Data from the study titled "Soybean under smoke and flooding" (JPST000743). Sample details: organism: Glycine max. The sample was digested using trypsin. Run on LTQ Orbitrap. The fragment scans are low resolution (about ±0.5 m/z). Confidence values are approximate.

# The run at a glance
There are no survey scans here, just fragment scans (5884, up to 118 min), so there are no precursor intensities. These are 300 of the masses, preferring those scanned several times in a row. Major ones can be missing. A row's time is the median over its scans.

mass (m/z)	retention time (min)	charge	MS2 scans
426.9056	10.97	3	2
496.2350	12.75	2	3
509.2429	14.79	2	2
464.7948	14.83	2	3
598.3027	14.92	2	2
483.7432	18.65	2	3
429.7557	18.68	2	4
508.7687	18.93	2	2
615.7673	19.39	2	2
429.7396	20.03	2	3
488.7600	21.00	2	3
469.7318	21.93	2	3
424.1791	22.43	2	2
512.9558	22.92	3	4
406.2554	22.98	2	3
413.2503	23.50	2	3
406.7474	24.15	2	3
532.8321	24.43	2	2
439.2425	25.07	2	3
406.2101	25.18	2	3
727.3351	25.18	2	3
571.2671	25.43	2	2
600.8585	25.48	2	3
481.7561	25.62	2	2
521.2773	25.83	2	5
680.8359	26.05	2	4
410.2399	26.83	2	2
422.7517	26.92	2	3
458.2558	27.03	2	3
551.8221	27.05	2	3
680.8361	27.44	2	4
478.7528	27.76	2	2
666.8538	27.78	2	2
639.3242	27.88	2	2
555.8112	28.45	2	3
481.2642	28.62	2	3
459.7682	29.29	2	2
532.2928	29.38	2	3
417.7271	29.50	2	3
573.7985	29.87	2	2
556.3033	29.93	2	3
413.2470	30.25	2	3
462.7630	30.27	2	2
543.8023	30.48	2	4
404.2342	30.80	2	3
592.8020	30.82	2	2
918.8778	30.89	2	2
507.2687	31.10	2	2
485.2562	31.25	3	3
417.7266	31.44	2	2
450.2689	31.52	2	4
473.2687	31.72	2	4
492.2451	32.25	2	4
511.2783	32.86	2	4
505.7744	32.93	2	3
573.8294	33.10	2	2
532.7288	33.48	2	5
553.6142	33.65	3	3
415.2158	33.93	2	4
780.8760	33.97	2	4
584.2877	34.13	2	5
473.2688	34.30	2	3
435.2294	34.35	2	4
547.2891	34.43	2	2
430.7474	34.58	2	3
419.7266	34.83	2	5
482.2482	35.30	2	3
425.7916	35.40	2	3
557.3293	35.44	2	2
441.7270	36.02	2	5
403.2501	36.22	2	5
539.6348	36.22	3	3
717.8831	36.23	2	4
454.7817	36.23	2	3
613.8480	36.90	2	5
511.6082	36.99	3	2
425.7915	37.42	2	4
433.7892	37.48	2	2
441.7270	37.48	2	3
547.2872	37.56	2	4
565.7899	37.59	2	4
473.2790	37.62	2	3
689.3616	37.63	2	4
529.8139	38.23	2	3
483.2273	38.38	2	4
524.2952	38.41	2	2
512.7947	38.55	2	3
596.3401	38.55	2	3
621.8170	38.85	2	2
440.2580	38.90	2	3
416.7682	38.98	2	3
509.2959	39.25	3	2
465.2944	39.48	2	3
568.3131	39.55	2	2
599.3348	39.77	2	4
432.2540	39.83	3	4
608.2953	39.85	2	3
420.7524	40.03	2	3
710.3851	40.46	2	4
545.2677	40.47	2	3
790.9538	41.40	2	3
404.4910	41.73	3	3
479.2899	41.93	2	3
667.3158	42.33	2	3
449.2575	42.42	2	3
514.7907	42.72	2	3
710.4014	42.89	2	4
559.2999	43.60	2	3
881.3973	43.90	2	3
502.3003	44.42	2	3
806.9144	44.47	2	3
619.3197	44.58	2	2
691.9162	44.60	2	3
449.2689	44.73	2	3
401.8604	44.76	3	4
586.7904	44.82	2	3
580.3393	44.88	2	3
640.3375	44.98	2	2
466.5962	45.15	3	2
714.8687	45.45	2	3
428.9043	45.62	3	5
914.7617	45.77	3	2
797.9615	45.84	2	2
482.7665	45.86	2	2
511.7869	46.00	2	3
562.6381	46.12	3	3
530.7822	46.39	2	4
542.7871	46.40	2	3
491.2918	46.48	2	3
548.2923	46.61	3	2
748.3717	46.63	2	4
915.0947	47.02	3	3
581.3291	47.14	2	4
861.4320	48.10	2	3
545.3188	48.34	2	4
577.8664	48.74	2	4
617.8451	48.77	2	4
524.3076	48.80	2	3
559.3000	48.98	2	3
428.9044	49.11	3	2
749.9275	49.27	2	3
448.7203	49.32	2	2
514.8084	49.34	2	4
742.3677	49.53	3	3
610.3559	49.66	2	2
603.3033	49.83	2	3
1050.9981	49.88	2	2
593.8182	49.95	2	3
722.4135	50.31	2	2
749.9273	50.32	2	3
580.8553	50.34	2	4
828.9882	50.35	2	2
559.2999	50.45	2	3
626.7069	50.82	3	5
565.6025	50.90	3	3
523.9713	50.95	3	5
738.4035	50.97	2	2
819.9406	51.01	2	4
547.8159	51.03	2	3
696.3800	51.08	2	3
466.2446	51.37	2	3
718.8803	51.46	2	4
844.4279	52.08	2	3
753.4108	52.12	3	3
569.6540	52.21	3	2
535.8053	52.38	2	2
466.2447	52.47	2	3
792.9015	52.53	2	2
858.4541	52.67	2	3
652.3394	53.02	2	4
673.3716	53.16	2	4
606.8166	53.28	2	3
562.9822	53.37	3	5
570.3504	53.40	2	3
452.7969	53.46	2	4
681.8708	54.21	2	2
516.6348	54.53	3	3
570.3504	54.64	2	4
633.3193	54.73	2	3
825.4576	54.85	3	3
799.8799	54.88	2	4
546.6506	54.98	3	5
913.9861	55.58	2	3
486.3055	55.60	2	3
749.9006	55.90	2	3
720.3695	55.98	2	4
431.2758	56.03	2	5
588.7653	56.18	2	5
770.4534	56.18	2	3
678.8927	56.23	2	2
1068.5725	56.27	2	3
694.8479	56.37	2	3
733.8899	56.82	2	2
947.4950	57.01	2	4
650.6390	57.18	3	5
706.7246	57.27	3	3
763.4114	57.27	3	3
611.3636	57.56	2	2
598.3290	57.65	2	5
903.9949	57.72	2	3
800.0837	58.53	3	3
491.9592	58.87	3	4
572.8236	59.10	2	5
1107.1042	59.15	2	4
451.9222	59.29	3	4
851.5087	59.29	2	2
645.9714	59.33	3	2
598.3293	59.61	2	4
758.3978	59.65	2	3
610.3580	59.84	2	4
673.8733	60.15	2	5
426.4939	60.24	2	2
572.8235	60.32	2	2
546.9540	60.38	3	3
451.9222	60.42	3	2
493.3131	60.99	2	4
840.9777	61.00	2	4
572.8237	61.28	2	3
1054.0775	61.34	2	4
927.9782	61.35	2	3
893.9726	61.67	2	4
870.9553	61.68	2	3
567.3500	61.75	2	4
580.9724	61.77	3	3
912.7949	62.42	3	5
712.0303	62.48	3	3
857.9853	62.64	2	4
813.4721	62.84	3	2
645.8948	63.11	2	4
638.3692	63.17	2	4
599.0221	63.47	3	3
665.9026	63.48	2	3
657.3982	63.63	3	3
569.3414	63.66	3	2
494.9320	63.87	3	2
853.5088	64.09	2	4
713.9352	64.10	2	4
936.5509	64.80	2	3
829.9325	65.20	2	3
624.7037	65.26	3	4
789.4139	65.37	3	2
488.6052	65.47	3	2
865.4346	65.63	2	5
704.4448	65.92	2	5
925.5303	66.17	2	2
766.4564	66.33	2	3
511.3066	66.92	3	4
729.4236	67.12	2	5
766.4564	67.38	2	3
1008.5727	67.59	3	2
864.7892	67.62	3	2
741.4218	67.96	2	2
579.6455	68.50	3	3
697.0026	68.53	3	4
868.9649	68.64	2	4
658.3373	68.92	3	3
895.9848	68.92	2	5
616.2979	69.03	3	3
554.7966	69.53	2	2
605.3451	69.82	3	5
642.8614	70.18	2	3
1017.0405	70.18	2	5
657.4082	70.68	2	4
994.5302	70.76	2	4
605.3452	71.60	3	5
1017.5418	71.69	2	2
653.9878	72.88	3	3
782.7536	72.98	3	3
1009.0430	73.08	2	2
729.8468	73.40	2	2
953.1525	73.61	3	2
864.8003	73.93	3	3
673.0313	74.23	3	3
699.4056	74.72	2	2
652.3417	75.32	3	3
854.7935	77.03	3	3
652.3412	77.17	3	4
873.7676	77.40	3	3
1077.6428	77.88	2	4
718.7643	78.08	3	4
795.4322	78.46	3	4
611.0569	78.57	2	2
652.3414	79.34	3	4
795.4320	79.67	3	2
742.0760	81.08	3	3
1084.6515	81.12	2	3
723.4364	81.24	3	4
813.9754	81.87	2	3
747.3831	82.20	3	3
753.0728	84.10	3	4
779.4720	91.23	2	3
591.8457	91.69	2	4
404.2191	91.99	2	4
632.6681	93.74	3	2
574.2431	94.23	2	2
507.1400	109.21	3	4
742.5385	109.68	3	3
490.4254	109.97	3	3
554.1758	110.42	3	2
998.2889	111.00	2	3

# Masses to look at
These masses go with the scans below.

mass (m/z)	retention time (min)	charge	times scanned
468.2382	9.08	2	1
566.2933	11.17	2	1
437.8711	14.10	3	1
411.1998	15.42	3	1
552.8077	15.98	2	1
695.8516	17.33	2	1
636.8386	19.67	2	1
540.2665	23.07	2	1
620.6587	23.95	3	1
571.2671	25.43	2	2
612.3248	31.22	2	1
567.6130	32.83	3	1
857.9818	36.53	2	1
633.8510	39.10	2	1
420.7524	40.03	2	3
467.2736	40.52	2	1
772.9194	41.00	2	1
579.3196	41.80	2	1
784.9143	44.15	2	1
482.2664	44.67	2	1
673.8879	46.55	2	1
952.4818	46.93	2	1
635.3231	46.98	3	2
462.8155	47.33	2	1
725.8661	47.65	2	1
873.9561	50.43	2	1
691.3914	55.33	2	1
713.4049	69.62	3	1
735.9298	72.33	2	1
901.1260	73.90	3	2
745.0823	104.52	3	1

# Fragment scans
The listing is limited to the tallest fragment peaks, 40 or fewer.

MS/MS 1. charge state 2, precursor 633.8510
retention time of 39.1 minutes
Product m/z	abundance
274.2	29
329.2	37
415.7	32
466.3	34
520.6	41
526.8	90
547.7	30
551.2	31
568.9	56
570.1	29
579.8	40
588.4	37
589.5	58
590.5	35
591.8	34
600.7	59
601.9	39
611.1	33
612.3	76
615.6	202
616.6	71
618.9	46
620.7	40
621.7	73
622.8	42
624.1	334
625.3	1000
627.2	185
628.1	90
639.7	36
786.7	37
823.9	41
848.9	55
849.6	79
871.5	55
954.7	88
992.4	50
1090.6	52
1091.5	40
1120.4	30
Peptide: QFVVDVLHPGR
Estimated confidence: probable, 95%
Other possibilities: none close
Ions assigned: 329.2 [y3], 466.3 [y4], 625.3 [prec-H2O²⁺]

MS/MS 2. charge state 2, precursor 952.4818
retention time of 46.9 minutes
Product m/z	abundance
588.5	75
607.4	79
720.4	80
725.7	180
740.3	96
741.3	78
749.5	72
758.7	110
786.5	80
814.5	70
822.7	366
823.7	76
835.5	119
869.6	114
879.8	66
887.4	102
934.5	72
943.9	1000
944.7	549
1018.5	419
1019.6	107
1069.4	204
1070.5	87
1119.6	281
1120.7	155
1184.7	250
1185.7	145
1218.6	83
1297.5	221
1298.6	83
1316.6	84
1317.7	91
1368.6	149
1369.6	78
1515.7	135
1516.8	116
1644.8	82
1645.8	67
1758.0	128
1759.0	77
Peptide: FIFQAIDDNDHGGTIIK
Estimated confidence: confident, 99%
Other possibilities: none close
Ions assigned: 588.5 [y6], 725.7 [y7], 1069.4 [y10], 1184.7 [y11], 1297.5 [y12], 1368.6 [y13], 822.7 [y15²⁺], 607.4 [b5], 720.4 [b6], 835.5 [b7], 1316.6 [b11], 1644.8 [b15], 1758.0 [b16], 943.9 [prec-H2O²⁺], 1070.5 [y10+i], 1185.7 [y11+i], 1369.6 [y13+i], 1645.8 [b15+i], 1759.0 [b16+i]

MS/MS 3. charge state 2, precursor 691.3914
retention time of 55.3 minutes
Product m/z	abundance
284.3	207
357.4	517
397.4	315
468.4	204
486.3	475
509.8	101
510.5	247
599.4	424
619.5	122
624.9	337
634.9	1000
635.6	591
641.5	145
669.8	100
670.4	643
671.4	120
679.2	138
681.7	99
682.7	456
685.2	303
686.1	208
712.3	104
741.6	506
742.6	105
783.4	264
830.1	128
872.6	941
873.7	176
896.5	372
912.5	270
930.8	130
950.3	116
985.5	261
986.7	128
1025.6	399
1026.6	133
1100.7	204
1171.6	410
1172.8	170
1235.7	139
Peptide: IPADIMAALEPIK
Estimated confidence: confident, 99%
Other possibilities: none close
Ions assigned: 357.4 [y3], 486.3 [y4], 599.4 [y5], 670.4 [y6], 741.6 [y7], 872.6 [y8], 985.5 [y9], 1100.7 [y10], 1171.6 [y11], 634.9 [y12²⁺], 397.4 [b4], 510.5 [b5], 641.5 [b6], 712.3 [b7], 783.4 [b8], 896.5 [b9], 1025.6 [b10], 1235.7 [b12], 468.4 [y4-H2O], 682.7 [prec-H2O²⁺], 671.4 [y6+i], 742.6 [y7+i], 873.7 [y8+i], 1026.6 [b10+i], 1172.8 [y11+i]

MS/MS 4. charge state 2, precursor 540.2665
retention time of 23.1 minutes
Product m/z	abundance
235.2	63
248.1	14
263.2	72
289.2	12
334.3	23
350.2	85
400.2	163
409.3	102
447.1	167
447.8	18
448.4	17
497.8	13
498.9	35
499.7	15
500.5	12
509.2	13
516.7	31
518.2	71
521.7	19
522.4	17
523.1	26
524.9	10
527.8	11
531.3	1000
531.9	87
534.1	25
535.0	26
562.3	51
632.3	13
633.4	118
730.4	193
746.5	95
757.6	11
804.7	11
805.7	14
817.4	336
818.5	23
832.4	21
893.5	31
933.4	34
Peptide: VYSPANSWR
Estimated confidence: confident, 99%
Other possibilities: none close
Ions assigned: 562.3 [y4], 633.4 [y5], 730.4 [y6], 817.4 [y7], 409.3 [y7²⁺], 263.2 [b2], 350.2 [b3], 447.1 [b4], 518.2 [b5], 632.3 [b6], 400.2 [y7-H2O²⁺], 235.2 [a2], 531.3 [prec-H2O²⁺], 818.5 [y7+i]

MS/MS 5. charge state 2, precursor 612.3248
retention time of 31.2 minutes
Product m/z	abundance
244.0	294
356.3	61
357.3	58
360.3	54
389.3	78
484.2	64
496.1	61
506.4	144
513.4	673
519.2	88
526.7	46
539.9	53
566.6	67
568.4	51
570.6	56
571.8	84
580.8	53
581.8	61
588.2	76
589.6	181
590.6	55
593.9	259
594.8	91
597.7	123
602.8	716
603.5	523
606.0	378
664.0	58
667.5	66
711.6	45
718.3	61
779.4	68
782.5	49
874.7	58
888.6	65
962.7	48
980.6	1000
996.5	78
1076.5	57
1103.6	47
Peptide: VVHGIDPFDPK
Estimated confidence: confident, 99%
Other possibilities: none close
Ions assigned: 244.0 [y2], 888.6 [y8], 513.4 [y9²⁺], 980.6 [b9], 962.7 [b9-H2O], 506.4 [y4 or b5]

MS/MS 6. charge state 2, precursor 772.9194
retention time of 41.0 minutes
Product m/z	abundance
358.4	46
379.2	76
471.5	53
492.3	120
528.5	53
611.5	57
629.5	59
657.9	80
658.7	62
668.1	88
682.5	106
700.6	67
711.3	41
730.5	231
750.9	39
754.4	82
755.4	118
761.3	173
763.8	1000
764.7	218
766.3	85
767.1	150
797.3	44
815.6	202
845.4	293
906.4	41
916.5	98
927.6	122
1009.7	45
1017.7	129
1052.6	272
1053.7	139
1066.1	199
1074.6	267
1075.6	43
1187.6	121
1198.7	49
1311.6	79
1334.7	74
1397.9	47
Peptide: no confident match

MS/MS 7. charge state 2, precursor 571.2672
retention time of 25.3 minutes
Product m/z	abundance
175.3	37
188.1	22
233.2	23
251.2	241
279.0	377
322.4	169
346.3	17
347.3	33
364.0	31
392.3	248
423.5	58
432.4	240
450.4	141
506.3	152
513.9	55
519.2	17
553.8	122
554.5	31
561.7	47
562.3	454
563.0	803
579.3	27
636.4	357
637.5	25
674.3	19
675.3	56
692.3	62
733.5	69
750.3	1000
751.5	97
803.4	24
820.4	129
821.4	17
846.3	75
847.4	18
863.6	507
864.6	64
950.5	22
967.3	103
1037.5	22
Peptide: DYINGEQFR
Estimated confidence: confident, 99%
Other possibilities: none close
Ions assigned: 175.3 [y1], 322.4 [y2], 450.4 [y3], 579.3 [y4], 636.4 [y5], 750.3 [y6], 863.6 [y7], 513.9 [y8²⁺], 279.0 [b2], 392.3 [b3], 506.3 [b4], 692.3 [b6], 820.4 [b7], 967.3 [b8], 733.5 [y6-NH3], 846.3 [y7-NH3], 674.3 [b6-H2O], 675.3 [b6-NH3], 803.4 [b7-NH3], 950.5 [b8-NH3], 251.2 [a2], 432.4 [y7²⁺ or y3-H2O], 562.3 [prec-H2O²⁺], 637.5 [y5+i], 751.5 [y6+i], 821.4 [b7+i], 847.4 [y7-NH3+i], 864.6 [y7+i]

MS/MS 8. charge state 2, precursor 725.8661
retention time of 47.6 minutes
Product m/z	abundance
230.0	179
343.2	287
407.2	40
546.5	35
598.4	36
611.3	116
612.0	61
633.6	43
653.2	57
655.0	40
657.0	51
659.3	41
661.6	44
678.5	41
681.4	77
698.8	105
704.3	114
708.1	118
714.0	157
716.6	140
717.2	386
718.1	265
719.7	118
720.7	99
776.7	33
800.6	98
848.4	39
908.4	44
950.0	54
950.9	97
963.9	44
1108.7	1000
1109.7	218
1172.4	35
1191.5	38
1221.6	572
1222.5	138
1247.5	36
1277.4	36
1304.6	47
Peptide: TQLPYDYYFLK
Estimated confidence: confident, 99%
Other possibilities: none close
Ions assigned: 407.2 [y3], 848.4 [y6], 1108.7 [y8], 1221.6 [y9], 611.3 [y9²⁺], 230.0 [b2], 343.2 [b3], 1191.5 [b9], 1304.6 [b10], 717.2 [prec-H2O²⁺], 1109.7 [y8+i], 1222.5 [y9+i]

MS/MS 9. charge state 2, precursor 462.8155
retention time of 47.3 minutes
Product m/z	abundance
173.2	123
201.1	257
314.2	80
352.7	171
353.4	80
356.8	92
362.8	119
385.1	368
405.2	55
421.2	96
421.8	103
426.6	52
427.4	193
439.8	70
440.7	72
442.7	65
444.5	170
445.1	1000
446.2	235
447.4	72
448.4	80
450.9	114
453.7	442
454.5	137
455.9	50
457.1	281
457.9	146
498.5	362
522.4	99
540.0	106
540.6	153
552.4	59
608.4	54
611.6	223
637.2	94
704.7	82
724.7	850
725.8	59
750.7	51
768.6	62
Peptide: TVLLIPLR
Estimated confidence: confident, 99%
Other possibilities: none close
Ions assigned: 385.1 [y3], 498.5 [y4], 611.6 [y5], 724.7 [y6], 362.8 [y6²⁺], 201.1 [b2], 314.2 [b3], 427.4 [b4], 540.6 [b5], 750.7 [b7], 522.4 [b5-H2O], 173.2 [a2], 453.7 [prec-H2O²⁺], 725.8 [y6+i]

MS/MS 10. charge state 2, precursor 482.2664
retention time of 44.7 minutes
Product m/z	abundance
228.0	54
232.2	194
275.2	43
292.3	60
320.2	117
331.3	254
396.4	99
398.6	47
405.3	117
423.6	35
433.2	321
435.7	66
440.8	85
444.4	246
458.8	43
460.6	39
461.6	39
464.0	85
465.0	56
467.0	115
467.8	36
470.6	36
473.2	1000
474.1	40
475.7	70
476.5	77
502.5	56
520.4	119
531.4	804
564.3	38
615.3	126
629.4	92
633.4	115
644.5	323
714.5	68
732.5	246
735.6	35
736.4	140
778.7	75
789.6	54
Peptide: N(+0.98)GFISLVGR
Estimated confidence: confident, 99%
Other possibilities: none close
Ions assigned: 232.2 [y2], 331.3 [y3], 444.4 [y4], 531.4 [y5], 644.5 [y6], 396.4 [y7²⁺], 320.2 [b3], 433.2 [b4], 520.4 [b5], 633.4 [b6], 732.5 [b7], 789.6 [b8], 615.3 [b6-H2O], 714.5 [b7-H2O], 292.3 [a3], 405.3 [a4], 473.2 [prec-H2O²⁺]

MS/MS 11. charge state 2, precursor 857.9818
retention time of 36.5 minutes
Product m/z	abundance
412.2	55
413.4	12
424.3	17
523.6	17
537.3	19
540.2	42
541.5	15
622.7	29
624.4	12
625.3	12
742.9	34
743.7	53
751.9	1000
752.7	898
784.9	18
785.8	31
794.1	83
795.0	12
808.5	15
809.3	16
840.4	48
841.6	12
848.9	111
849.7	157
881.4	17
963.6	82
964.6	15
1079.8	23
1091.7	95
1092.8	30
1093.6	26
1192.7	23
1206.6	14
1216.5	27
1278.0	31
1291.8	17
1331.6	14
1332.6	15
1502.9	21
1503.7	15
Peptide: VIPGAADKPMIVVNYK
Estimated confidence: probable, 95%
Other possibilities: none close
Ions assigned: 622.7 [y5], 963.6 [y8], 1091.7 [y9], 1278.0 [y11], 1502.9 [y14], 751.9 [y14²⁺], 1192.7 [b12], 848.9 [prec-H2O²⁺], 964.6 [y8+i], 1092.8 [y9+i], 1503.7 [y14+i]

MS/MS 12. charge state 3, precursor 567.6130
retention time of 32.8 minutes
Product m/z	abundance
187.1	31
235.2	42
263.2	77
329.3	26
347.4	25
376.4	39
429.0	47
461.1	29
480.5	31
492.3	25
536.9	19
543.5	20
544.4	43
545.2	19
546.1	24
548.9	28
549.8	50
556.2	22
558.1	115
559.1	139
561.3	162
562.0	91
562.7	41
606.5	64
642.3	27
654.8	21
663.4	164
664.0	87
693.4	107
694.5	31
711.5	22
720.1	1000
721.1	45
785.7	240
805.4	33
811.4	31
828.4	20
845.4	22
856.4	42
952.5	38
Peptide: MMLNAGNIYPHNTPK
Estimated confidence: confident, 99%
Other possibilities: none close
Ions assigned: 693.4 [y6], 347.4 [y6²⁺], 856.4 [y7], 606.5 [y11²⁺], 663.4 [y12²⁺], 720.1 [y13²⁺], 785.7 [y14²⁺], 263.2 [b2], 376.4 [b3], 561.3 [b5], 845.4 [b8], 952.5 [y8-NH3], 235.2 [a2], 694.5 [y6+i]

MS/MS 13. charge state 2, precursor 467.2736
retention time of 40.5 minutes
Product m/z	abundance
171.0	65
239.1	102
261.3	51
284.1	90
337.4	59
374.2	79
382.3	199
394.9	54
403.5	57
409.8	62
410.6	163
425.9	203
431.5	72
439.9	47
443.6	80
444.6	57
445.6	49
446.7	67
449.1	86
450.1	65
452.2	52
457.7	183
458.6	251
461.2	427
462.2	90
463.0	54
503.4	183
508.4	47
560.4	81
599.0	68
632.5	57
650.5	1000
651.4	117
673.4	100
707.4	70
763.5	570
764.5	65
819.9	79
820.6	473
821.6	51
Peptide: IGIFELNK
Estimated confidence: confident, 99%
Other possibilities: none close
Ions assigned: 261.3 [y2], 503.4 [y4], 650.5 [y5], 763.5 [y6], 382.3 [y6²⁺], 820.6 [y7], 284.1 [b3], 431.5 [b4], 560.4 [b5], 673.4 [b6], 632.5 [y5-H2O], 458.6 [prec-H2O²⁺], 651.4 [y5+i], 764.5 [y6+i], 821.6 [y7+i]

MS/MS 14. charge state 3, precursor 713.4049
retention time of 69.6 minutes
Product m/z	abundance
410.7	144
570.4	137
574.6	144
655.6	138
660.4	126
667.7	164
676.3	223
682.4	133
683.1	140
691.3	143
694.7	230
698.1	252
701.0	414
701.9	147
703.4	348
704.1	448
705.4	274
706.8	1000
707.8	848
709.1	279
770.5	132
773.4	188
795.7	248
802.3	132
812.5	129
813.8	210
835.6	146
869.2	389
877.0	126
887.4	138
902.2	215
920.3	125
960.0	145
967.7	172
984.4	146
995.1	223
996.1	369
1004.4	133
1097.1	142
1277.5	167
Peptide: none found

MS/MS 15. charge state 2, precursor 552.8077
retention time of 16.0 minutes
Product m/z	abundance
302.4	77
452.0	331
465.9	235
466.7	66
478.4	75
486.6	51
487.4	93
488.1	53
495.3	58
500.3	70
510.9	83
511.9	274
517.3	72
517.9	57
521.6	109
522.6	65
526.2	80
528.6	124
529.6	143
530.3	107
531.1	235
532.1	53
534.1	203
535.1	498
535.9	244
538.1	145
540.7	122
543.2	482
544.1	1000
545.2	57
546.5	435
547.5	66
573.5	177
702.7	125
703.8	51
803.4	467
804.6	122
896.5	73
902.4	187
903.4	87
Peptide: MAVTEANLKK
Estimated confidence: confident, 98%
Other possibilities: none close
Ions assigned: 573.5 [y5], 702.7 [y6], 803.4 [y7], 902.4 [y8], 452.0 [y8²⁺], 487.4 [y9²⁺], 544.1 [prec-H2O²⁺], 703.8 [y6+i], 804.6 [y7+i], 903.4 [y8+i]

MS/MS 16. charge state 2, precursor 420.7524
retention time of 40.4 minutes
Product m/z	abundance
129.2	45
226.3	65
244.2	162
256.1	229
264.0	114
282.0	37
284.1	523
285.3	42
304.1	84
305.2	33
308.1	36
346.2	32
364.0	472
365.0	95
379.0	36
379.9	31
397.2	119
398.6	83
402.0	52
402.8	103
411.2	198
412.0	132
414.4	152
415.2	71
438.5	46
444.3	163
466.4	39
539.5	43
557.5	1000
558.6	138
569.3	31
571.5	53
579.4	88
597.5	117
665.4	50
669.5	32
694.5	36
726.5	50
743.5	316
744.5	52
Peptide: unknown

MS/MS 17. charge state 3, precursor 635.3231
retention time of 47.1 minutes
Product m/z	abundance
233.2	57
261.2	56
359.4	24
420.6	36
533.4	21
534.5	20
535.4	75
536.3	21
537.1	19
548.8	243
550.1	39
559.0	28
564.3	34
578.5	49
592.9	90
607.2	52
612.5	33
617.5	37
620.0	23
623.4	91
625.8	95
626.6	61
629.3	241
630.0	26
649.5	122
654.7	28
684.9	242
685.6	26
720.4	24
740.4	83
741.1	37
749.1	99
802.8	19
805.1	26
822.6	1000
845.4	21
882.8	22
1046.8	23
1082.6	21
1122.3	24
The same neutral mass as scan 2, in a different charge state and at about the same time. Shared peaks include that scan's b5, b6 and y15²⁺.
Peptide: FIFQAIDDNDHGGTIIK
Estimated confidence: confident, 99%
Other possibilities: none close
Ions assigned: 420.6 [y8²⁺], 535.4 [y10²⁺], 592.9 [y11²⁺], 649.5 [y12²⁺], 684.9 [y13²⁺], 749.1 [y14²⁺], 822.6 [y15²⁺], 548.8 [y15³⁺], 261.2 [b2], 607.2 [b5], 720.4 [b6], 233.2 [a2], 740.4 [y14-NH3²⁺ or y14-H2O²⁺], 629.3 [prec-H2O³⁺]

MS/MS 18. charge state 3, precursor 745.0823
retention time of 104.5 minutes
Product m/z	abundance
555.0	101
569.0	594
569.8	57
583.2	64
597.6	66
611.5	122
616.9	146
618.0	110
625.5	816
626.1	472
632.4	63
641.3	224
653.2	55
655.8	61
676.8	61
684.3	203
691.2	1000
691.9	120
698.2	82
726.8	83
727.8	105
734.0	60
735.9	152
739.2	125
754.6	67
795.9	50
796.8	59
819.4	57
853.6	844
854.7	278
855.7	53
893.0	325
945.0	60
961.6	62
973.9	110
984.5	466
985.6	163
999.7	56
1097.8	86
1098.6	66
Peptide: IAGAHFFSPAHIMPLLEIIR
Estimated confidence: probable, 90%
Other possibilities: none close
Ions assigned: 853.6 [y7], 984.5 [y8], 1097.8 [y9], 641.3 [y16³⁺], 597.6 [b6], 999.7 [b10], 625.5 [b12²⁺], 691.2 [b13²⁺], 795.9 [b15²⁺], 973.9 [b18²⁺], 569.0 [b11²⁺ or b16³⁺], 854.7 [y7+i], 985.6 [y8+i]

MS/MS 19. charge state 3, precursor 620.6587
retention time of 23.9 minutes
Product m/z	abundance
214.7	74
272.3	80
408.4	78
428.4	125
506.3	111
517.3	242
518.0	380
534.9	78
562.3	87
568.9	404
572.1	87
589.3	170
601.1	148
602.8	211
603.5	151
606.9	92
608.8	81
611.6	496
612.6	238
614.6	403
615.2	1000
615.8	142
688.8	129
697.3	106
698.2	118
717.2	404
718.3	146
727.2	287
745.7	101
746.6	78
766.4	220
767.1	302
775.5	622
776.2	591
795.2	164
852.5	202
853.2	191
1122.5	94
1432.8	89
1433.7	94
Peptide: (-17.03)-QAKPPGRPFGGPSGDRPR
Estimated confidence: probable, 90%
Other possibilities: none close
Ions assigned: 428.4 [y3], 214.7 [y3²⁺], 572.1 [y11²⁺], 727.2 [y14²⁺], 775.5 [y15²⁺], 517.3 [y15³⁺], 562.3 [b6], 1432.8 [b15], 717.2 [b15²⁺], 795.2 [b16²⁺], 766.4 [y7-H2O or y15-H2O²⁺], 614.6 [prec-H2O³⁺], 1433.7 [b15+i]

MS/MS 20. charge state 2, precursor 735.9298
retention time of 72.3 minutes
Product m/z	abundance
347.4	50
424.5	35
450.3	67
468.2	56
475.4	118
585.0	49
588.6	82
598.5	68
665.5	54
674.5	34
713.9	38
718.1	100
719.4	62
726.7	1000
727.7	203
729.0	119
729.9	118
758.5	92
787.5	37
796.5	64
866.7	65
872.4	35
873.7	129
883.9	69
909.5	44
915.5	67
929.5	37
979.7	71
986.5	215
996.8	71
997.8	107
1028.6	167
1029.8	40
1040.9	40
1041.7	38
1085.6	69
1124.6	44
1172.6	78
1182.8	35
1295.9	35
Peptide: QGLSVIDAVIGALSK
Estimated confidence: confident, 99%
Other possibilities: none close
Ions assigned: 347.4 [y3], 475.4 [y5], 588.6 [y6], 758.5 [y8], 873.7 [y9], 986.5 [y10], 1085.6 [y11], 598.5 [b6], 996.8 [b10], 1124.6 [b12], 468.2 [b5-NH3], 866.7 [b9-NH3], 979.7 [b10-NH3], 726.7 [prec-H2O²⁺]

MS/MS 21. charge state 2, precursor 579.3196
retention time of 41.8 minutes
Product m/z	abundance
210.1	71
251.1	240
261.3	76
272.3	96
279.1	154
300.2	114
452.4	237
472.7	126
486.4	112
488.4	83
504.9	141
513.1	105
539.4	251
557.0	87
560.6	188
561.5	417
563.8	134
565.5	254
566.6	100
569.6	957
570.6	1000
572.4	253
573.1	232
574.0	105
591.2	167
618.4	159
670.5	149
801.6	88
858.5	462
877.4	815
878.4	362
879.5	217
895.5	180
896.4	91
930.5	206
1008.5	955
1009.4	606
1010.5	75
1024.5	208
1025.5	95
Peptide: WLSTPLDVAR
Estimated confidence: probable, 90%
Other possibilities: none close
Ions assigned: 573.1 [y5], 670.5 [y6], 858.5 [y8], 486.4 [y9²⁺], 300.2 [b2], 488.4 [b4], 272.3 [a2], 570.6 [prec-H2O²⁺], 574.0 [y5+i]

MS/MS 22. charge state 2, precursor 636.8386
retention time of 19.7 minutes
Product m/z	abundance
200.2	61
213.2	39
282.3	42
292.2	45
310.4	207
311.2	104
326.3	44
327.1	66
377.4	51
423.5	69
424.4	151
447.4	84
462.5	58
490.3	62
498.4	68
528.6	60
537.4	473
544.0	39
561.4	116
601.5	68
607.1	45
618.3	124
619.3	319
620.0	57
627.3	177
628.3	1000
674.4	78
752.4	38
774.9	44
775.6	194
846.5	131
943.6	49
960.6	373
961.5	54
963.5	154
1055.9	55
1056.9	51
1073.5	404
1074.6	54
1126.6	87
Peptide: AQINATLNHYK
Estimated confidence: confident, 99%
Other possibilities: none close
Ions assigned: 310.4 [y2], 447.4 [y3], 561.4 [y4], 674.4 [y5], 775.6 [y6], 846.5 [y7], 960.6 [y8], 1073.5 [y9], 537.4 [y9²⁺], 601.5 [y10²⁺], 200.2 [b2], 498.4 [b5], 963.5 [b9], 1126.6 [b10], 292.2 [y2-H2O], 943.6 [y8-NH3], 628.3 [prec-H2O²⁺], 961.5 [y8+i], 1074.6 [y9+i]

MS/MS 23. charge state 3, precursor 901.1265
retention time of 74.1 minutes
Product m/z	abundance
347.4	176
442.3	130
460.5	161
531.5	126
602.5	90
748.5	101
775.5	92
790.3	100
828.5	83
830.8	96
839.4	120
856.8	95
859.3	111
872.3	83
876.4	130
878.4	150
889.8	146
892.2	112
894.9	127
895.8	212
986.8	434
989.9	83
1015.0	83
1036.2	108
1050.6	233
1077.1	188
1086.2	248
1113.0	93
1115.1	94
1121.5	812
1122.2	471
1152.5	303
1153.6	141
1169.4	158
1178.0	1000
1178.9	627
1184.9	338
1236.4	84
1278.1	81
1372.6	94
Peptide: SVFPSGFLFGIGSAAYQIEGAAAIDGR
Estimated confidence: probable, 90%
Other possibilities: none close
Ions assigned: 347.4 [y3], 460.5 [y4], 531.5 [y5], 602.5 [y6], 775.5 [y16²⁺], 1184.9 [y24²⁺], 986.8 [b19²⁺], 1050.6 [b21²⁺], 1086.2 [b22²⁺], 1121.5 [b23²⁺], 1178.0 [b24²⁺], 856.8 [b17-H2O²⁺], 1077.1 [b22-H2O²⁺], 1113.0 [b23-H2O²⁺], 1169.4 [b24-H2O²⁺]

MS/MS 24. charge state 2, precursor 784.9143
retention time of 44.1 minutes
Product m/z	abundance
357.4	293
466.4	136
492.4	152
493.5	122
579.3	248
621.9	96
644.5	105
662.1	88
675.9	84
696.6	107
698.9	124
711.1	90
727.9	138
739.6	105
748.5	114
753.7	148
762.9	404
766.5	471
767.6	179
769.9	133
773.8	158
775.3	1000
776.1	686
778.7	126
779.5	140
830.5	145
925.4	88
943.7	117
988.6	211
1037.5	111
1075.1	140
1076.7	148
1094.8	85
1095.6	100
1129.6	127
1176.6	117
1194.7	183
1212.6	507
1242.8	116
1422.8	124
Peptide: YYIGEIDASTVPLK
Estimated confidence: confident, 99%
Other possibilities: none close
Ions assigned: 357.4 [y3], 644.5 [y6], 830.5 [y8], 943.7 [y9], 1129.6 [y11], 1242.8 [y12], 621.9 [y12²⁺], 925.4 [b8], 1212.6 [b11], 1422.8 [b13], 1095.6 [b10-H2O]

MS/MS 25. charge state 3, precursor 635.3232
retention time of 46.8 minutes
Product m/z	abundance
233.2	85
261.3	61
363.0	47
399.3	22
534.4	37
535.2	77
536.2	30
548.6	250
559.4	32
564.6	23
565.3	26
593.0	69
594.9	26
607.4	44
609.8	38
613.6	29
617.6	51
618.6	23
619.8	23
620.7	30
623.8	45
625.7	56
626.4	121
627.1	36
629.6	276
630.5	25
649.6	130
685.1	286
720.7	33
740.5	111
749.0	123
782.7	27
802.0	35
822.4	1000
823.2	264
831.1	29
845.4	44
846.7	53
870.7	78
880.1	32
The same precursor as scan 17 and at about the same time. Recurring here: that scan's b5, y10²⁺, y11²⁺, y12²⁺, y13²⁺, y14²⁺, y15²⁺ and y15³⁺.
Peptide: FIFQAIDDNDHGGTIIK
Estimated confidence: confident, 99%
Other possibilities: none close
Ions assigned: 535.2 [y10²⁺], 593.0 [y11²⁺], 649.6 [y12²⁺], 685.1 [y13²⁺], 749.0 [y14²⁺], 822.4 [y15²⁺], 548.6 [y15³⁺], 261.3 [b2], 607.4 [b5], 233.2 [a2], 629.6 [prec-H2O³⁺]

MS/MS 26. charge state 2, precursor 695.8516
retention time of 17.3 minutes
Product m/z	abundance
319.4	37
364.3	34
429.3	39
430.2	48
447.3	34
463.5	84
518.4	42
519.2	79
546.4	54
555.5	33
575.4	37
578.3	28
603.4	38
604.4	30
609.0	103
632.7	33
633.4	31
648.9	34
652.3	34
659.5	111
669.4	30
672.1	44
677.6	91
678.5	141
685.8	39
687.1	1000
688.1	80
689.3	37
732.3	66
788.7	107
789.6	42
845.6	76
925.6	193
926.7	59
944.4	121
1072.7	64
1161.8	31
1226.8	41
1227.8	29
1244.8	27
Peptide: SSYQHELVQTAK
Estimated confidence: confident, 99%
Other possibilities: none close
Ions assigned: 319.4 [y3], 447.3 [y4], 546.4 [y5], 659.5 [y6], 788.7 [y7], 925.6 [y8], 463.5 [y8²⁺], 609.0 [y10²⁺], 603.4 [b5], 732.3 [b6], 845.6 [b7], 944.4 [b8], 1072.7 [b9], 1244.8 [b11], 429.3 [y4-H2O], 1226.8 [b11-H2O], 575.4 [a5], 687.1 [prec-H2O²⁺], 789.6 [y7+i]

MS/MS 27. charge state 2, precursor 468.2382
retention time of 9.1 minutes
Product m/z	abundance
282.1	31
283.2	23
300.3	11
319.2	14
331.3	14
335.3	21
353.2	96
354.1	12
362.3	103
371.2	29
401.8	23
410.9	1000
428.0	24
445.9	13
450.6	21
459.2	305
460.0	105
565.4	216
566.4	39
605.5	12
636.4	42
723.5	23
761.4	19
Peptide: DPSAPHGVR
Estimated confidence: confident, 99%
Other possibilities: none close
Ions assigned: 331.3 [y3], 565.4 [y5], 636.4 [y6], 723.5 [y7], 362.3 [y7²⁺], 410.9 [y8²⁺], 371.2 [b4], 761.4 [b8], 401.8 [y8-H2O²⁺], 282.1 [b3-H2O], 353.2 [b4-H2O], 459.2 [prec-H2O²⁺], 354.1 [b4-H2O+i], 566.4 [y5+i]

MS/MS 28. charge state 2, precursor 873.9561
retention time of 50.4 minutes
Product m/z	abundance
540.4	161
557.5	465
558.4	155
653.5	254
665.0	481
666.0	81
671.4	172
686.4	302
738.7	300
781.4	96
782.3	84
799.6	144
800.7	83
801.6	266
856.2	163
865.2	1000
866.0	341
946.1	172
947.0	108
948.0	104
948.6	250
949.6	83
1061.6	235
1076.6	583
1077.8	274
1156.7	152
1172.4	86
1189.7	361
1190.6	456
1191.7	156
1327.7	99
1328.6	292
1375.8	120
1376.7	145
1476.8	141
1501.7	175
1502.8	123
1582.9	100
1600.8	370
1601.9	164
Peptide: AAGATWIQFDEPTLVK
Estimated confidence: confident, 99%
Other possibilities: none close
Ions assigned: 557.5 [y5], 686.4 [y6], 801.6 [y7], 948.6 [y8], 1076.6 [y9], 1189.7 [y10], 1375.8 [y11], 1476.8 [y12], 671.4 [b7], 799.6 [b8], 1061.6 [b10], 1190.6 [b11], 1501.7 [b14], 1600.8 [b15], 653.5 [b7-H2O], 781.4 [b8-H2O], 1582.9 [b15-H2O], 540.4 [b6-H2O or y5-NH3], 865.2 [prec-H2O²⁺], 800.7 [b8+i], 949.6 [y8+i], 1077.8 [y9+i], 1191.7 [b11+i], 1502.8 [b14+i], 1601.9 [b15+i]

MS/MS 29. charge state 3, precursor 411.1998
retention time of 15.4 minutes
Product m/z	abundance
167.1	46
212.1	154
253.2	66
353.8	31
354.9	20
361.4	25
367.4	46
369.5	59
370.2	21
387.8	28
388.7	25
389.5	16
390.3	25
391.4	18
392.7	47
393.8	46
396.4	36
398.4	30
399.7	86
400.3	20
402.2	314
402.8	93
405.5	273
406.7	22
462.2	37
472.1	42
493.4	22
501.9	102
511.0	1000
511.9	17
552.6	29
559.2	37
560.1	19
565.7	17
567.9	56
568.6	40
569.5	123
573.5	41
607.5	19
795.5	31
Peptide: PNPQGSFHYGK
Estimated confidence: confident, 99%
Other possibilities: none close
Ions assigned: 367.4 [y3], 795.5 [y7], 398.4 [y7²⁺], 511.0 [y9²⁺], 567.9 [y10²⁺], 212.1 [b2], 501.9 [y9-H2O²⁺], 405.5 [prec-H2O³⁺]

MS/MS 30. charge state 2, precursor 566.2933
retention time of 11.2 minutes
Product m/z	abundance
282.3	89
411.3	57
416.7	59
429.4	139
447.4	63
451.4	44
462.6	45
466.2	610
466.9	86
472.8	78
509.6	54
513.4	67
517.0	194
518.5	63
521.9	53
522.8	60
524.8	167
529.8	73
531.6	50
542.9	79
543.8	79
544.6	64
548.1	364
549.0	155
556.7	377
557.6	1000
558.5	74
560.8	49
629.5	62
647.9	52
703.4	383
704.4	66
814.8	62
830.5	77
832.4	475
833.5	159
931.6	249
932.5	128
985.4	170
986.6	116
Peptide: VTVEGQAYHK
Estimated confidence: confident, 99%
Other possibilities: none close
Ions assigned: 447.4 [y3], 518.5 [y4], 703.4 [y6], 832.4 [y7], 931.6 [y8], 466.2 [y8²⁺], 517.0 [y9²⁺], 429.4 [b4], 985.4 [b9], 629.5 [y5-NH3], 282.3 [b3-H2O], 411.3 [b4-H2O], 830.5 [b8-H2O], 557.6 [prec-H2O²⁺], 704.4 [y6+i], 833.5 [y7+i], 932.5 [y8+i], 986.6 [b9+i]

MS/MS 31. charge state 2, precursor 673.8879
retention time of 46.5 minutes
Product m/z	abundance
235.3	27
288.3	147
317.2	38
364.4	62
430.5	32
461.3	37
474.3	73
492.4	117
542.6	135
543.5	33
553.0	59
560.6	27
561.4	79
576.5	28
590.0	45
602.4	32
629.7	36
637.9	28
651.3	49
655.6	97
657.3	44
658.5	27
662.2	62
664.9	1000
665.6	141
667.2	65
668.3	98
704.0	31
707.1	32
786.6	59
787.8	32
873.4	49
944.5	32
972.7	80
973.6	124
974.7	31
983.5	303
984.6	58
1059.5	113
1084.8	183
Peptide: YVTPVLLSADIR
Estimated confidence: confident, 99%
Other possibilities: none close
Ions assigned: 288.3 [y2], 474.3 [y4], 561.4 [y5], 983.5 [y9], 492.4 [y9²⁺], 1084.8 [y10], 364.4 [b3], 461.3 [b4], 560.6 [b5], 786.6 [b7], 944.5 [b9], 655.6 [b6-H2O], 235.3 [a2], 664.9 [prec-H2O²⁺], 787.8 [b7+i], 984.6 [y9+i]

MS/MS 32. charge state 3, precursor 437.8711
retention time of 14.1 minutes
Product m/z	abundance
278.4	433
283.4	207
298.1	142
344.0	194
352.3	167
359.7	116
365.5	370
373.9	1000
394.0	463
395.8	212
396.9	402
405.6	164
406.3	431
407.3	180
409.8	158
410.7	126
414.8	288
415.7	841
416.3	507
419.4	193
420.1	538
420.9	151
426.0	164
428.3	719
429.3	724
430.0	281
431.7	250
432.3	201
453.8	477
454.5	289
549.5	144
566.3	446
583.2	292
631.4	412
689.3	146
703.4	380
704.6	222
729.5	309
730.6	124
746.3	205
Peptide: DRTPLYC(+57.02)GSDK
Estimated confidence: probable, 90%
Other possibilities: none close
Ions assigned: 406.3 [y4], 566.3 [y5], 365.5 [y6²⁺], 746.3 [b6], 373.9 [b6²⁺], 453.8 [b7²⁺], 583.2 [b10²⁺ or b5]

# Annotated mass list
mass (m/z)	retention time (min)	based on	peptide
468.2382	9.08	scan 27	DPSAPHGVR
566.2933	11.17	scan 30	VTVEGQAYHK
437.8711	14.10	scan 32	DRTPLYC(+57.02)GSDK
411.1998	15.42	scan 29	PNPQGSFHYGK
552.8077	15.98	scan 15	MAVTEANLKK
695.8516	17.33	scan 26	SSYQHELVQTAK
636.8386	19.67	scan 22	AQINATLNHYK
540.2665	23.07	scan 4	VYSPANSWR
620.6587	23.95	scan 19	(-17.03)-QAKPPGRPFGGPSGDRPR
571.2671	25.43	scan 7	DYINGEQFR
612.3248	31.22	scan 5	VVHGIDPFDPK
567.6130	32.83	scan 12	MMLNAGNIYPHNTPK
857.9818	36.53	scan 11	VIPGAADKPMIVVNYK
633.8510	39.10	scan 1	QFVVDVLHPGR
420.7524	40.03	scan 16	not assigned
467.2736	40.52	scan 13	IGIFELNK
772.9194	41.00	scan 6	not assigned
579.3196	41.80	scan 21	WLSTPLDVAR
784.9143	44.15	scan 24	YYIGEIDASTVPLK
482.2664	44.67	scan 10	N(+0.98)GFISLVGR
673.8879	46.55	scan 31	YVTPVLLSADIR
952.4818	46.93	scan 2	FIFQAIDDNDHGGTIIK
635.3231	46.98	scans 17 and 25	FIFQAIDDNDHGGTIIK
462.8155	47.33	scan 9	TVLLIPLR
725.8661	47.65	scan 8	TQLPYDYYFLK
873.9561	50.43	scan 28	AAGATWIQFDEPTLVK
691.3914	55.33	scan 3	IPADIMAALEPIK
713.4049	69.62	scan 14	not assigned
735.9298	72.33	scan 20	QGLSVIDAVIGALSK
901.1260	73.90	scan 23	SVFPSGFLFGIGSAAYQIEGAAAIDGR
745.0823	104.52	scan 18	IAGAHFFSPAHIMPLLEIIR